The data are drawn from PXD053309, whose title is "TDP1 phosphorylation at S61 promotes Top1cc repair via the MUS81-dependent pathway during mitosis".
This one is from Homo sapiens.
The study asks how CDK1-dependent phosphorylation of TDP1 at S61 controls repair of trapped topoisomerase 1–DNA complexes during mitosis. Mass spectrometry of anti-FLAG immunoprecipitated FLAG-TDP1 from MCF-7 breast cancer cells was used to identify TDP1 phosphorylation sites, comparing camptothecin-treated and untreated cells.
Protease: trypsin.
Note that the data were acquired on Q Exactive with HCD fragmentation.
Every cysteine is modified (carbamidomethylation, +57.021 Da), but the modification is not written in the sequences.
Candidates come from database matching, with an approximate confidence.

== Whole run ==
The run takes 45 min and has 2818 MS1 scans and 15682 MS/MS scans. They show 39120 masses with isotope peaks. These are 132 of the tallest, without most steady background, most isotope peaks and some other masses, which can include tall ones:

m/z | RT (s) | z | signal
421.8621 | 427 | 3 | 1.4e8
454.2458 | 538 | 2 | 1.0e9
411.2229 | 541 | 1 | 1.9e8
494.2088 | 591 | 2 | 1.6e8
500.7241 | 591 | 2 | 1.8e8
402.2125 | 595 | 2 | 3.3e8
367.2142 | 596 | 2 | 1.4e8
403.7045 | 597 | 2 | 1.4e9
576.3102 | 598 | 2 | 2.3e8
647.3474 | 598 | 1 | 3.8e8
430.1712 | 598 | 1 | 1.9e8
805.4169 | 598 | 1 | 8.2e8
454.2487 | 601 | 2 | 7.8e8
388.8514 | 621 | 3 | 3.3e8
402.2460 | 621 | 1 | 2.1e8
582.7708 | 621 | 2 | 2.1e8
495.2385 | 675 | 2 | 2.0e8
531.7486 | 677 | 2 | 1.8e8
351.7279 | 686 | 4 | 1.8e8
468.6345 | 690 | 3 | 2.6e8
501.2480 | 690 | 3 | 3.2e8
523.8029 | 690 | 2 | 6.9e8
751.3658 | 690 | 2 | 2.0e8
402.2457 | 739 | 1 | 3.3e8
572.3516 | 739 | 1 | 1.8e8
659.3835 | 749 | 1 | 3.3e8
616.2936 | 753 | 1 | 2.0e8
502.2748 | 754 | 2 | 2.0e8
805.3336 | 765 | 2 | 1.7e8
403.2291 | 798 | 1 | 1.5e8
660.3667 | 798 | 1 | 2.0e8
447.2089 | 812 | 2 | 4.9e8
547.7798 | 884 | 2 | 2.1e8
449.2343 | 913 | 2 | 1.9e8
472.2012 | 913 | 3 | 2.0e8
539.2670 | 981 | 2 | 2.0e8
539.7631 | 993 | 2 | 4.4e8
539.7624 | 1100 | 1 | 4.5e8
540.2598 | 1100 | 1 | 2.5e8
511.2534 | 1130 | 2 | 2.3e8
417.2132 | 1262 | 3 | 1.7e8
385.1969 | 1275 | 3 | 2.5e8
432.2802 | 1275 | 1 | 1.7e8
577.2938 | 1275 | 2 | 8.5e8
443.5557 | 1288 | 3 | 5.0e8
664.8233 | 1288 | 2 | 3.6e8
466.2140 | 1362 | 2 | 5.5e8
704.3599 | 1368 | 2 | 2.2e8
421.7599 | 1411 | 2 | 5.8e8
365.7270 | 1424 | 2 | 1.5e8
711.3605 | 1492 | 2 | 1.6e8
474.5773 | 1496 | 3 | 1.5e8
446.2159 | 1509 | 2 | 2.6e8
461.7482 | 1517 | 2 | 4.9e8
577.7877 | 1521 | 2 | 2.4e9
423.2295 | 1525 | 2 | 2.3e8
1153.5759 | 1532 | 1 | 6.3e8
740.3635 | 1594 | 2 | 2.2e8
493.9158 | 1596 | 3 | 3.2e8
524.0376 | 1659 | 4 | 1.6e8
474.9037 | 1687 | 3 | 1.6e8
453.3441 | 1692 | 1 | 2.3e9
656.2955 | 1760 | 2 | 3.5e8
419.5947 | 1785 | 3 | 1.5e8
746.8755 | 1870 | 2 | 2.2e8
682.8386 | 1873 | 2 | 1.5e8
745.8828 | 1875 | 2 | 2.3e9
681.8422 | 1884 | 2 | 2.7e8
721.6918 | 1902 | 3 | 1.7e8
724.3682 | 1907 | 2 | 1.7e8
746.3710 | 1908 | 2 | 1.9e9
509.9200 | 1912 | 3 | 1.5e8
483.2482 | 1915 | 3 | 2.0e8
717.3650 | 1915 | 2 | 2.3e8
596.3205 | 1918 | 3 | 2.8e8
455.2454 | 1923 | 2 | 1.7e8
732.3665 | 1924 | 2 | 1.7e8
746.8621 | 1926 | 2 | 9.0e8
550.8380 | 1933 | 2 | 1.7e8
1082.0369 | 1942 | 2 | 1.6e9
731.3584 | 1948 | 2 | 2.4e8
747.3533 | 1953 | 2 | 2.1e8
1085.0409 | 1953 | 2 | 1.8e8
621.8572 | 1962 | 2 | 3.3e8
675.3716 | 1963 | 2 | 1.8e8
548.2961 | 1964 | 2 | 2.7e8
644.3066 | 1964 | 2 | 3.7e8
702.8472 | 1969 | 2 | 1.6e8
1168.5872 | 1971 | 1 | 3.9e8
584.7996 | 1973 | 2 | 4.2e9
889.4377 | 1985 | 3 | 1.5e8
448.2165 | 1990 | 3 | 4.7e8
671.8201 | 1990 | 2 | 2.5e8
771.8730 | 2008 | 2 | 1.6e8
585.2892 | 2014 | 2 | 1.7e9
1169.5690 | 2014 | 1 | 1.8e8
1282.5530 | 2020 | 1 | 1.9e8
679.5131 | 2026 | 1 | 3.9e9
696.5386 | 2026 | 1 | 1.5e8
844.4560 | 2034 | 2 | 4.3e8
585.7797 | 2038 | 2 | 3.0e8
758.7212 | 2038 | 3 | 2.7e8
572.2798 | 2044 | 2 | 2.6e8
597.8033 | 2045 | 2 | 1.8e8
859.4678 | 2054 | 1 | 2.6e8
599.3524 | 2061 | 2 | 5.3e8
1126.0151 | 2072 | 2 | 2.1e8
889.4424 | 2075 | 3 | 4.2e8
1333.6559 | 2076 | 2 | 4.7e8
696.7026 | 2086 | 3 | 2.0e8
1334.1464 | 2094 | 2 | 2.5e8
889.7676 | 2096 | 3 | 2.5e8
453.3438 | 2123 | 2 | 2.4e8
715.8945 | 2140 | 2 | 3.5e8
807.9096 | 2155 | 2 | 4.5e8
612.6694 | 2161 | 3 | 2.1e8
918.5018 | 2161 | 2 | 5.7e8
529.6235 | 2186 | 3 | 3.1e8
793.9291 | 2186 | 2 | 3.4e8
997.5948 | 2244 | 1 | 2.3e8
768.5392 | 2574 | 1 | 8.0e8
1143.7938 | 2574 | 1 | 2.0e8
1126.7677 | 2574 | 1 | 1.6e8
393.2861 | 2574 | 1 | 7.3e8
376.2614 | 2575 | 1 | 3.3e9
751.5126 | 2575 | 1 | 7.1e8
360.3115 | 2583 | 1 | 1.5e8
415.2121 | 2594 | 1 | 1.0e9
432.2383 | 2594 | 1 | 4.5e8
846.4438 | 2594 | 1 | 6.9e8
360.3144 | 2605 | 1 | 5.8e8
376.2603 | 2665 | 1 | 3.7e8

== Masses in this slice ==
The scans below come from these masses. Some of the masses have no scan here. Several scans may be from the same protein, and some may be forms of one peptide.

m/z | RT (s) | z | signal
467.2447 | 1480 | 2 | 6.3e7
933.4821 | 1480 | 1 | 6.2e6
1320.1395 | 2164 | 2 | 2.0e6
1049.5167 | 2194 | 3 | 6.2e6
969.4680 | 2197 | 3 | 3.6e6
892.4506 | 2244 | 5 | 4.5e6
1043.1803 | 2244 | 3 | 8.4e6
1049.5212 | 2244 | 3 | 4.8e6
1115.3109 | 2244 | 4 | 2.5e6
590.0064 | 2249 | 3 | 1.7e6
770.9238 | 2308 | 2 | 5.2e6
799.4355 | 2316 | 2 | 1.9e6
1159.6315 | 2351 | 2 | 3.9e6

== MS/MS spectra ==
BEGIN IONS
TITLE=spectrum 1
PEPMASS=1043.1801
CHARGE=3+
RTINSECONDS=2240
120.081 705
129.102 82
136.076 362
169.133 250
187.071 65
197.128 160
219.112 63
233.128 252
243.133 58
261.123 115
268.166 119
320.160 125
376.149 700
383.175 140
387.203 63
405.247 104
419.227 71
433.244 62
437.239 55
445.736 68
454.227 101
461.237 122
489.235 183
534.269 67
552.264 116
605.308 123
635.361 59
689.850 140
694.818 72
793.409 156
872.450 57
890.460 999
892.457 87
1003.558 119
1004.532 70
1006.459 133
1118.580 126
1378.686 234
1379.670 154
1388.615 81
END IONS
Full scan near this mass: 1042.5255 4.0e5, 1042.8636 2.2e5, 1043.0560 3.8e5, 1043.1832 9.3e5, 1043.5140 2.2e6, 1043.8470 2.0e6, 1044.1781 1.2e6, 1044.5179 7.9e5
Ions assigned: 454.227 -> y4 | 793.409 -> y7 +PEL | 890.460 -> y8 +P | 445.736 -> y8^2+ | 1003.558 -> y9 +L | 1118.580 -> y10 +D | 1378.686 -> y12 +PY | 689.850 -> y12^2+ | 387.203 -> b3 +[-17.0265]-QKF | 534.269 -> b4 +F | 605.308 -> b5 +A | 1006.459 -> b9 | 552.264 -> b10^2+ +P | 129.102 -> y1-18 | 872.450 -> y8-18 | 1388.615 -> b13-18 | 694.818 -> b13-18^2+ | 169.133 -> int(PV-28) | 197.128 -> int(PV) | 219.112 -> int(FA) | 233.128 -> int(PY-28) | 243.133 -> int(EL) | 261.123 -> int(PY) | 320.160 -> int(ATF) | 376.149 -> int(PYD) | 437.239 -> int(LPPE) | 489.235 -> int(PYDL) | 120.081 -> Imm-F | 136.076 -> Imm-Y
Proposed sequence: [-17.0265]-QKFFAGSQEPMATFPVPYDLPPELYGSK [90%]
Protein: Tyrosyl-DNA phosphodiesterase 1 (TDP1, Q9NUW8)

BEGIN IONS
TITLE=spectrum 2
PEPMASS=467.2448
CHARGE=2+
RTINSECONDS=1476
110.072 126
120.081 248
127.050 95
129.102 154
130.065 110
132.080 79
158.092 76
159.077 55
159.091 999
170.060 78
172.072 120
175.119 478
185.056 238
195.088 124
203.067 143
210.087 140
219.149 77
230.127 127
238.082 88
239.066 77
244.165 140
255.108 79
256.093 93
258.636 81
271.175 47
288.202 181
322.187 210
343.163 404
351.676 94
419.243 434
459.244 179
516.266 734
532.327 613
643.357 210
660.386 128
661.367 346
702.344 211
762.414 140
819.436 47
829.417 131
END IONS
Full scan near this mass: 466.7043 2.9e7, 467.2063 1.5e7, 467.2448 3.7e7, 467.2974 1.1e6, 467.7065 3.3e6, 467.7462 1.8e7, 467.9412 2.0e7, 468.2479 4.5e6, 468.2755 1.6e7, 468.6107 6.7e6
Ions assigned: 175.119 -> y1 +R | 288.202 -> y2 +I | 419.243 -> y3 +M | 532.327 -> y4 +L | 661.367 -> y5 +Q[+0.9840] | 762.414 -> y6 +T | 819.436 -> y7 +G | 172.072 -> b2 +NG | 158.092 -> y1-17 | 271.175 -> y2-17 | 255.108 -> b3-18 | 256.093 -> b3-17
Proposed sequence: NGTQ[+0.9840]LMIR [98%]
Protein: Tyrosyl-DNA phosphodiesterase 1 (TDP1, Q9NUW8)

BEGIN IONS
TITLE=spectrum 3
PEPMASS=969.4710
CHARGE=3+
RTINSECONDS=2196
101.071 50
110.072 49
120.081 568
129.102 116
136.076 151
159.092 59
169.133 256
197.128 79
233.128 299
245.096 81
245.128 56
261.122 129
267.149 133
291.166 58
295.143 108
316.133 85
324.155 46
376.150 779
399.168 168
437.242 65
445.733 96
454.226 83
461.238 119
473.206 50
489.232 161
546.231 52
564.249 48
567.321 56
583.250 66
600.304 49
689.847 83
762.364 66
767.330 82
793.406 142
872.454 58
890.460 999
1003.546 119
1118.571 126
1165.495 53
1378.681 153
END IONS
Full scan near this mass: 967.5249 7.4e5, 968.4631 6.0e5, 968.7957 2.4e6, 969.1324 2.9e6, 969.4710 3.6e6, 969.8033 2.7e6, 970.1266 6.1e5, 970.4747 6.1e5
Ions assigned: 291.166 -> y3 +GSK | 454.226 -> y4 +Y | 793.406 -> y7 +PEL | 890.460 -> y8 +P | 445.733 -> y8^2+ | 1003.546 -> y9 +L | 1118.571 -> y10 +D | 1378.681 -> y12 +PY | 689.847 -> y12^2+ | 295.143 -> b2 +FF | 767.330 -> b7 | 129.102 -> y1-18 | 872.454 -> y8-18 | 1165.495 -> b11-18 | 267.149 -> a2 | 169.133 -> int(PV-28) | 197.128 -> int(PV) | 233.128 -> int(PY-28) | 245.096 -> int(PM[+15.9949]) | 245.128 -> int(FP) | 261.122 -> int(PY) | 316.133 -> int(PM[+15.9949]A) | 324.155 -> int(PPE) | 376.150 -> int(PYD) | 437.242 -> int(LPPE) | 489.232 -> int(PYDL) | 564.249 -> int(PM[+15.9949]ATF) | 600.304 -> int(PPELY) | 101.071 -> Imm-Q | 120.081 -> Imm-F | 136.076 -> Imm-Y
Proposed sequence: FFAGSQEPM[+15.9949]ATFPVPYDLPPELYGSK isolated at M+2 [90%]
Protein: Tyrosyl-DNA phosphodiesterase 1 (TDP1, Q9NUW8)

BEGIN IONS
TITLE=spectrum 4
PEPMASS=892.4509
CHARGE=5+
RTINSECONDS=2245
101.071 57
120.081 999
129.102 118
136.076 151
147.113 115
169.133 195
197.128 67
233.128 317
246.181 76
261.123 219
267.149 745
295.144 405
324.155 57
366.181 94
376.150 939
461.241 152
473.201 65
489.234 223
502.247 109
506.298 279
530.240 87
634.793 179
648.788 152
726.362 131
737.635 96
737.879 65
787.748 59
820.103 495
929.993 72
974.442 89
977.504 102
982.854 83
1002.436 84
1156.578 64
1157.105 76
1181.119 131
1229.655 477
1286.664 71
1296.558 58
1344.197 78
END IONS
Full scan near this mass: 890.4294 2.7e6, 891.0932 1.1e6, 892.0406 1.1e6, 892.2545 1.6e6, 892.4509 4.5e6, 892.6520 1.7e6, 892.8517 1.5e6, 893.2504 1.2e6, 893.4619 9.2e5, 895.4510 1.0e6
Ions assigned: 147.113 -> y1 +K | 246.181 -> y2 +V | 506.298 -> y4 +PY | 929.993 -> y15^2+ | 1181.119 -> y19^2+ | 787.748 -> y19^3+ | 1229.655 -> y20^2+ +P | 820.103 -> y20^3+ | 982.854 -> y24^3+ | 295.144 -> b2 +FF | 366.181 -> b3 +A | 129.102 -> y1-18 | 1296.558 -> b12-18 | 267.149 -> a2 | 169.133 -> int(PV-28) | 197.128 -> int(PV) | 233.128 -> int(PY-28) | 261.123 -> int(PY) | 324.155 -> int(PPE) | 376.150 -> int(PYD) | 489.234 -> int(PYDL) | 101.071 -> Imm-Q | 120.081 -> Imm-F | 136.076 -> Imm-Y
Proposed sequence: FFAGSQEPMATFPVPYDLPPELYGSKDRPWIWNIPYVK isolated at M+2 [60%]; something else [40%]
Protein: Tyrosyl-DNA phosphodiesterase 1 (TDP1, Q9NUW8), if the peptide is right

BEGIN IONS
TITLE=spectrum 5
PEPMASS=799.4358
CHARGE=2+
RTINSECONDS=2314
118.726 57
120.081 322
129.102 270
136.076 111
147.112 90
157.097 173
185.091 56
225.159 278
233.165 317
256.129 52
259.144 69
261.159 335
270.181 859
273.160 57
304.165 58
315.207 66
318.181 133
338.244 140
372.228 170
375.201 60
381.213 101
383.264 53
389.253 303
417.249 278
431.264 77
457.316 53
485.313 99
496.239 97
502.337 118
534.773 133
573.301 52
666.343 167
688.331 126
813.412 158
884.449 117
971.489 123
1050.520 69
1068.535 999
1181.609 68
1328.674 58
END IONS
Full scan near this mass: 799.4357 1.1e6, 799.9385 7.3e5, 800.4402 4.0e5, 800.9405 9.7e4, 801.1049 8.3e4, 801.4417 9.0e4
Ions assigned: 147.112 -> y1 +K | 381.213 -> y3 +SF | 496.239 -> y4 +D | 666.343 -> y6 +GL | 813.412 -> y7 +F | 884.449 -> y8 +A | 971.489 -> y9 +S | 1068.535 -> y10 +P | 534.773 -> y10^2+ | 1181.609 -> y11 +L | 1328.674 -> y12 +F | 157.097 -> b2 +GV | 270.181 -> b3 +L | 417.249 -> b4 +F | 1050.520 -> y10-18 | 129.102 -> a2 | 389.253 -> a4 | 185.091 -> int(PS) | 233.165 -> int(LF-28) | 256.129 -> int(PSA) | 261.159 -> int(LF) | 318.181 -> int(FGL) | 573.301 -> int(PSAFGL) | 120.081 -> Imm-F
Proposed sequence: GVLFLPSAFGLDSFK [99%]
Protein: Tyrosyl-DNA phosphodiesterase 1 (TDP1, Q9NUW8)

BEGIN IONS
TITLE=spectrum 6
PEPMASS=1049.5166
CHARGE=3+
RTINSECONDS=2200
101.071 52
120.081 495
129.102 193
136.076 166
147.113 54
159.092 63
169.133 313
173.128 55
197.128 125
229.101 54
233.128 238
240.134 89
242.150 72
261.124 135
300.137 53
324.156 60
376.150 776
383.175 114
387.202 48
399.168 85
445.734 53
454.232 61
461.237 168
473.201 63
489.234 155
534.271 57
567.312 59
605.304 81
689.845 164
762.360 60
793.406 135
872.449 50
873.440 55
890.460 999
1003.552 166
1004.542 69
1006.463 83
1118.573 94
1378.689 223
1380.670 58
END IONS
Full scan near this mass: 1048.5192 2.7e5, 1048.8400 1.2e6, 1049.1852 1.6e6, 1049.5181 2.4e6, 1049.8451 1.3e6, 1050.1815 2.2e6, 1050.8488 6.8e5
Ions assigned: 147.113 -> y1 +K | 454.232 -> y4 +YGS | 567.312 -> y5 +L | 793.406 -> y7 +PE | 890.460 -> y8 +P | 445.734 -> y8^2+ | 1003.552 -> y9 +L | 1118.573 -> y10 +D | 1378.689 -> y12 +PY | 689.845 -> y12^2+ | 129.102 -> y1-18 | 872.449 -> y8-18 | 873.440 -> y8-17 | 240.134 -> b2-17 | 120.081 -> b2-18^2+ | 387.202 -> b3-17 | 534.271 -> b4-17 | 605.304 -> b5-17 | 1006.463 -> b9-17 | 101.071 -> a1 | 169.133 -> int(PV-28) | 197.128 -> int(PV) | 229.101 -> int(PM) | 233.128 -> int(PY-28) | 261.124 -> int(PY) | 300.137 -> int(PMA) | 324.156 -> int(PPE) | 376.150 -> int(PYD) | 489.234 -> int(PYDL) | 136.076 -> Imm-Y
Proposed sequence: QKFFAGSQEPMATFPVPYDLPPELYGSK isolated at M+2 [50%]; Q[+0.9840]KFFAGSQEPMATFPVPYDLPPELYGSK isolated at M+1 [30%]; QKFFAGSQ[+0.9840]EPMATFPVPYDLPPELYGSK isolated at M+1 [10%]
The extra dalton could be deamidation or an isotope peak.
Protein: Tyrosyl-DNA phosphodiesterase 1 (TDP1, Q9NUW8)

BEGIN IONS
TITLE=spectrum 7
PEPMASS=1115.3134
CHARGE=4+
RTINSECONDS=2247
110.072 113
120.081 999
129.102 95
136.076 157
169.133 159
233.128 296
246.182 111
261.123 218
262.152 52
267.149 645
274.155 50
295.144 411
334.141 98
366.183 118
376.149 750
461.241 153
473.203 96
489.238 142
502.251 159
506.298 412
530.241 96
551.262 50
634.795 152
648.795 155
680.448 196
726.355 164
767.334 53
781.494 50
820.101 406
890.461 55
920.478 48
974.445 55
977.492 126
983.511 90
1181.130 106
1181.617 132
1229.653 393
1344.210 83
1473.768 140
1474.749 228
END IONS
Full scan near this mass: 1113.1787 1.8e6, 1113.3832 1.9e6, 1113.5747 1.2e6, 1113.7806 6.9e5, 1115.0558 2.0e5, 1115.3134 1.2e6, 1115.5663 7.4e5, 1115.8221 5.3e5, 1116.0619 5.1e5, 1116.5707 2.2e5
Ions assigned: 246.182 -> y2 +VK | 506.298 -> y4 +PY | 1181.130 -> y19^2+ | 1229.653 -> y20^2+ +P | 820.101 -> y20^3+ | 1473.768 -> y24^2+ | 295.144 -> b2 +FF | 366.183 -> b3 +A | 767.334 -> b7 | 129.102 -> y1-18 | 267.149 -> a2 | 233.128 -> int(PY-28) | 261.123 -> int(PY) | 376.149 -> int(PYD) | 489.238 -> int(PYDL) | 120.081 -> Imm-F | 136.076 -> Imm-Y
Proposed sequence: FFAGSQEPMATFPVPYDLPPELYGSKDRPWIWNIPYVK isolated at M+2 [60%]; something else [40%]
Protein: Tyrosyl-DNA phosphodiesterase 1 (TDP1, Q9NUW8), if the peptide is right

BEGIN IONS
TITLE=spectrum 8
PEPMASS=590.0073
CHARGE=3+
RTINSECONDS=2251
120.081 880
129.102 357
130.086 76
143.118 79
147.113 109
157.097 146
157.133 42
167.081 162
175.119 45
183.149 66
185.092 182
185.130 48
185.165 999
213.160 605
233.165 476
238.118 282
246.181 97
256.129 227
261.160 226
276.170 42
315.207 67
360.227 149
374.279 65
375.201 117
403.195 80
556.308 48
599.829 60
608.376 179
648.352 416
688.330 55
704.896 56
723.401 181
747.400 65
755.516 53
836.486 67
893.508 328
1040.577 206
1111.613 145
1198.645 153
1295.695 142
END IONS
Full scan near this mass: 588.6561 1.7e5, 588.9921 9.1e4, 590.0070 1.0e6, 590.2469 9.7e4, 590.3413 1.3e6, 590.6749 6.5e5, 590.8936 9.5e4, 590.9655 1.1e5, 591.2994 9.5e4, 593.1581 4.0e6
Ions assigned: 147.113 -> y1 +K | 246.181 -> y2 +V | 374.279 -> y3 +K | 608.376 -> y5 +SF | 723.401 -> y6 +D | 836.486 -> y7 +L | 893.508 -> y8 +G | 1040.577 -> y9 +F | 1111.613 -> y10 +A | 556.308 -> y10^2+ | 1198.645 -> y11 +S | 599.829 -> y11^2+ | 1295.695 -> y12 +P | 648.352 -> y12^2+ | 704.896 -> y13^2+ +L | 213.160 -> b2 +VL | 360.227 -> b3 +F | 129.102 -> y1-18 | 130.086 -> y1-17 | 185.165 -> a2 | 157.097 -> int(PS-28) | 167.081 -> int(PS-18) | 185.092 -> int(PS) | 233.165 -> int(LF-28) | 238.118 -> int(PSA-18) | 256.129 -> int(PSA) | 261.160 -> int(LF) | 276.170 -> int(FK) | 403.195 -> int(PSAF) | 120.081 -> Imm-F
Proposed sequence: VLFLPSAFGLDSFKVK [99%]
Protein: Tyrosyl-DNA phosphodiesterase 1 (TDP1, Q9NUW8)

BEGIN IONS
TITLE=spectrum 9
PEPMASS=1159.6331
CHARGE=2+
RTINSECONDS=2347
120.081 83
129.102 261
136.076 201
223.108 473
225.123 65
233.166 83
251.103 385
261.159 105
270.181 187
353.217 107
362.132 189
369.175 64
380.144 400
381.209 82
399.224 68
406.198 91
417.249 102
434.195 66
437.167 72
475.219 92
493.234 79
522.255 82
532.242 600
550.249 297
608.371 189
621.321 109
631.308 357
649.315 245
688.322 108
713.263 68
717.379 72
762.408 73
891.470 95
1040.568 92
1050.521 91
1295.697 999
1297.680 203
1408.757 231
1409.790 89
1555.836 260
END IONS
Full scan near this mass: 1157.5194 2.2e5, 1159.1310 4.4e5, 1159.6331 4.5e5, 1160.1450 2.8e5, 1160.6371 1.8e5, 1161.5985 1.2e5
Ions assigned: 608.371 -> y5 | 1040.568 -> y9 | 1295.697 -> y12 +PSA | 1408.757 -> y13 +L | 1555.836 -> y14 +F | 251.103 -> b2 +SY | 380.144 -> b3 +E | 493.234 -> b4 +L | 550.249 -> b5 +G | 649.315 -> b6 +V | 762.408 -> b7 +L | 129.102 -> y1-18 | 362.132 -> b3-18 | 475.219 -> b4-18 | 532.242 -> b5-18 | 631.308 -> b6-18 | 891.470 -> b8-18 | 223.108 -> a2 | 522.255 -> a5 | 621.321 -> a6 | 233.166 -> int(LF-28) | 261.159 -> int(LF) | 270.181 -> int(LGV) | 399.224 -> int(ELGV) | 406.198 -> int(YEL) | 417.249 -> int(GVLF) | 120.081 -> Imm-F | 136.076 -> Imm-Y
Proposed sequence: SYELGVLFLPSAFGLDSFKVK isolated at M+1 [99%]
Protein: Tyrosyl-DNA phosphodiesterase 1 (TDP1, Q9NUW8)

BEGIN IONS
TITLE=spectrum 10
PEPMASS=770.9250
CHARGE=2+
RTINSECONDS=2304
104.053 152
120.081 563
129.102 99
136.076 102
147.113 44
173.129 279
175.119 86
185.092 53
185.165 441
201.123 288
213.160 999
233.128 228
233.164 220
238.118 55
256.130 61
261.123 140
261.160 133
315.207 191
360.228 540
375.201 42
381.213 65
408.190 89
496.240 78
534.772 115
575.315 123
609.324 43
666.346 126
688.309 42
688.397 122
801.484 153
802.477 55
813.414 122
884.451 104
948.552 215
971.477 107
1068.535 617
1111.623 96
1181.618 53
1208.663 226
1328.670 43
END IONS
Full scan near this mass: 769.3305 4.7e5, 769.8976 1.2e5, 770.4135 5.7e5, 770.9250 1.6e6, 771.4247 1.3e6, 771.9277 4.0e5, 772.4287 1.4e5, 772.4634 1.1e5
Against scan 5, the neutral mass is about 57.02 Da lighter. Recurring here: scan 5's y4, y6, y7, y8, y9, y10, y10^2+ and y11. Shifted by that mass: that scan's b3 to 213.160 (b2 here), b4 to 360.228 (b3 here).
Ions assigned: 147.113 -> y1 +K | 381.213 -> y3 +SF | 496.240 -> y4 +D | 609.324 -> y5 +L | 666.346 -> y6 +G | 813.414 -> y7 +F | 884.451 -> y8 +A | 971.477 -> y9 +S | 1068.535 -> y10 +P | 534.772 -> y10^2+ | 1181.618 -> y11 +L | 213.160 -> b2 +VL | 360.228 -> b3 +F | 129.102 -> y1-18 | 185.165 -> a2 | 185.092 -> int(PS) | 233.164 -> int(LF-28) | 238.118 -> int(PSA-18) | 256.130 -> int(PSA) | 261.160 -> int(LF) | 120.081 -> Imm-F
Proposed sequence: VLFLPSAFGLDSFK [99%]
Protein: Tyrosyl-DNA phosphodiesterase 1 (TDP1, Q9NUW8)

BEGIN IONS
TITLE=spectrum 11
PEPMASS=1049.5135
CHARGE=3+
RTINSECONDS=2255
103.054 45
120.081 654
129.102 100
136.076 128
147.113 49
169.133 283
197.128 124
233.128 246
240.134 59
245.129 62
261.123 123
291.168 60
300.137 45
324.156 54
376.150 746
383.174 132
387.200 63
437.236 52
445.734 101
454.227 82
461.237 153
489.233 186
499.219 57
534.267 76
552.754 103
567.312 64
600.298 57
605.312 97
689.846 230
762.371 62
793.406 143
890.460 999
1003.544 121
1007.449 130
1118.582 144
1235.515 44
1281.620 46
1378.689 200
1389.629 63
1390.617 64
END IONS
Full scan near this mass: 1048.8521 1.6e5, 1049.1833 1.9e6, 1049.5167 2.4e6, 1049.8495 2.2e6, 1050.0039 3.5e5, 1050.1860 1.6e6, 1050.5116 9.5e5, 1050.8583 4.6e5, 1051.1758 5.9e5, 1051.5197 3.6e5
Ions assigned: 147.113 -> y1 +K | 291.168 -> y3 +GS | 454.227 -> y4 +Y | 567.312 -> y5 +L | 793.406 -> y7 +PE | 890.460 -> y8 +P | 445.734 -> y8^2+ | 1003.544 -> y9 +L | 1118.582 -> y10 +D | 1378.689 -> y12 +PY | 689.846 -> y12^2+ | 129.102 -> y1-18 | 240.134 -> b2-18 | 387.200 -> b3-18 | 534.267 -> b4-18 | 605.312 -> b5-18 | 1007.449 -> b9-17 | 552.754 -> b10-17^2+ | 169.133 -> int(PV-28) | 197.128 -> int(PV) | 233.128 -> int(PY-28) | 245.129 -> int(FP) | 261.123 -> int(PY) | 300.137 -> int(PMA) | 324.156 -> int(PPE) | 376.150 -> int(PYD) | 437.236 -> int(LPPE) | 489.233 -> int(PYDL) | 600.298 -> int(PPELY) | 120.081 -> Imm-F | 136.076 -> Imm-Y
Proposed sequence: Q[+0.9840]KFFAGSQEPMATFPVPYDLPPELYGSK isolated at M+1 [50%]; QKFFAGSQ[+0.9840]EPMATFPVPYDLPPELYGSK isolated at M+1 [35%]; something else [15%]
Protein: Tyrosyl-DNA phosphodiesterase 1 (TDP1, Q9NUW8)

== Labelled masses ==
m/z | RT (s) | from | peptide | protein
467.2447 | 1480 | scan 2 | NGTQ[+0.9840]LMIR | TDP1
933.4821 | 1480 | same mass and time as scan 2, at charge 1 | NGTQ[+0.9840]LMIR | TDP1
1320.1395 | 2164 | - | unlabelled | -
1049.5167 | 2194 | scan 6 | QKFFAGSQEPMATFPVPYDLPPELYGSK isolated at M+2 (uncertain) | TDP1
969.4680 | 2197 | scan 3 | FFAGSQEPM[+15.9949]ATFPVPYDLPPELYGSK isolated at M+2 | TDP1
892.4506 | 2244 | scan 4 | FFAGSQEPMATFPVPYDLPPELYGSKDRPWIWNIPYVK isolated at M+2 (uncertain) | TDP1, if the peptide is right
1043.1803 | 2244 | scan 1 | [-17.0265]-QKFFAGSQEPMATFPVPYDLPPELYGSK | TDP1
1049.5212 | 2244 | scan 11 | Q[+0.9840]KFFAGSQEPMATFPVPYDLPPELYGSK isolated at M+1 (uncertain) | TDP1
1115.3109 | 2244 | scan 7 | FFAGSQEPMATFPVPYDLPPELYGSKDRPWIWNIPYVK isolated at M+2 (uncertain) | TDP1, if the peptide is right
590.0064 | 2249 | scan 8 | VLFLPSAFGLDSFKVK | TDP1
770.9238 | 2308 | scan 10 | VLFLPSAFGLDSFK | TDP1
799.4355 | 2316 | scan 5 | GVLFLPSAFGLDSFK | TDP1
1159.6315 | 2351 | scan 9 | SYELGVLFLPSAFGLDSFKVK isolated at M+1 | TDP1

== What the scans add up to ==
- Scans 1, 2, 3, 5, 6, 8, 9, 10 and 11: 7 peptides of Tyrosyl-DNA phosphodiesterase 1 (TDP1, Q9NUW8). These scans cover residues 528-584 of its 608 residues. Scans 4 and 7 may belong here too.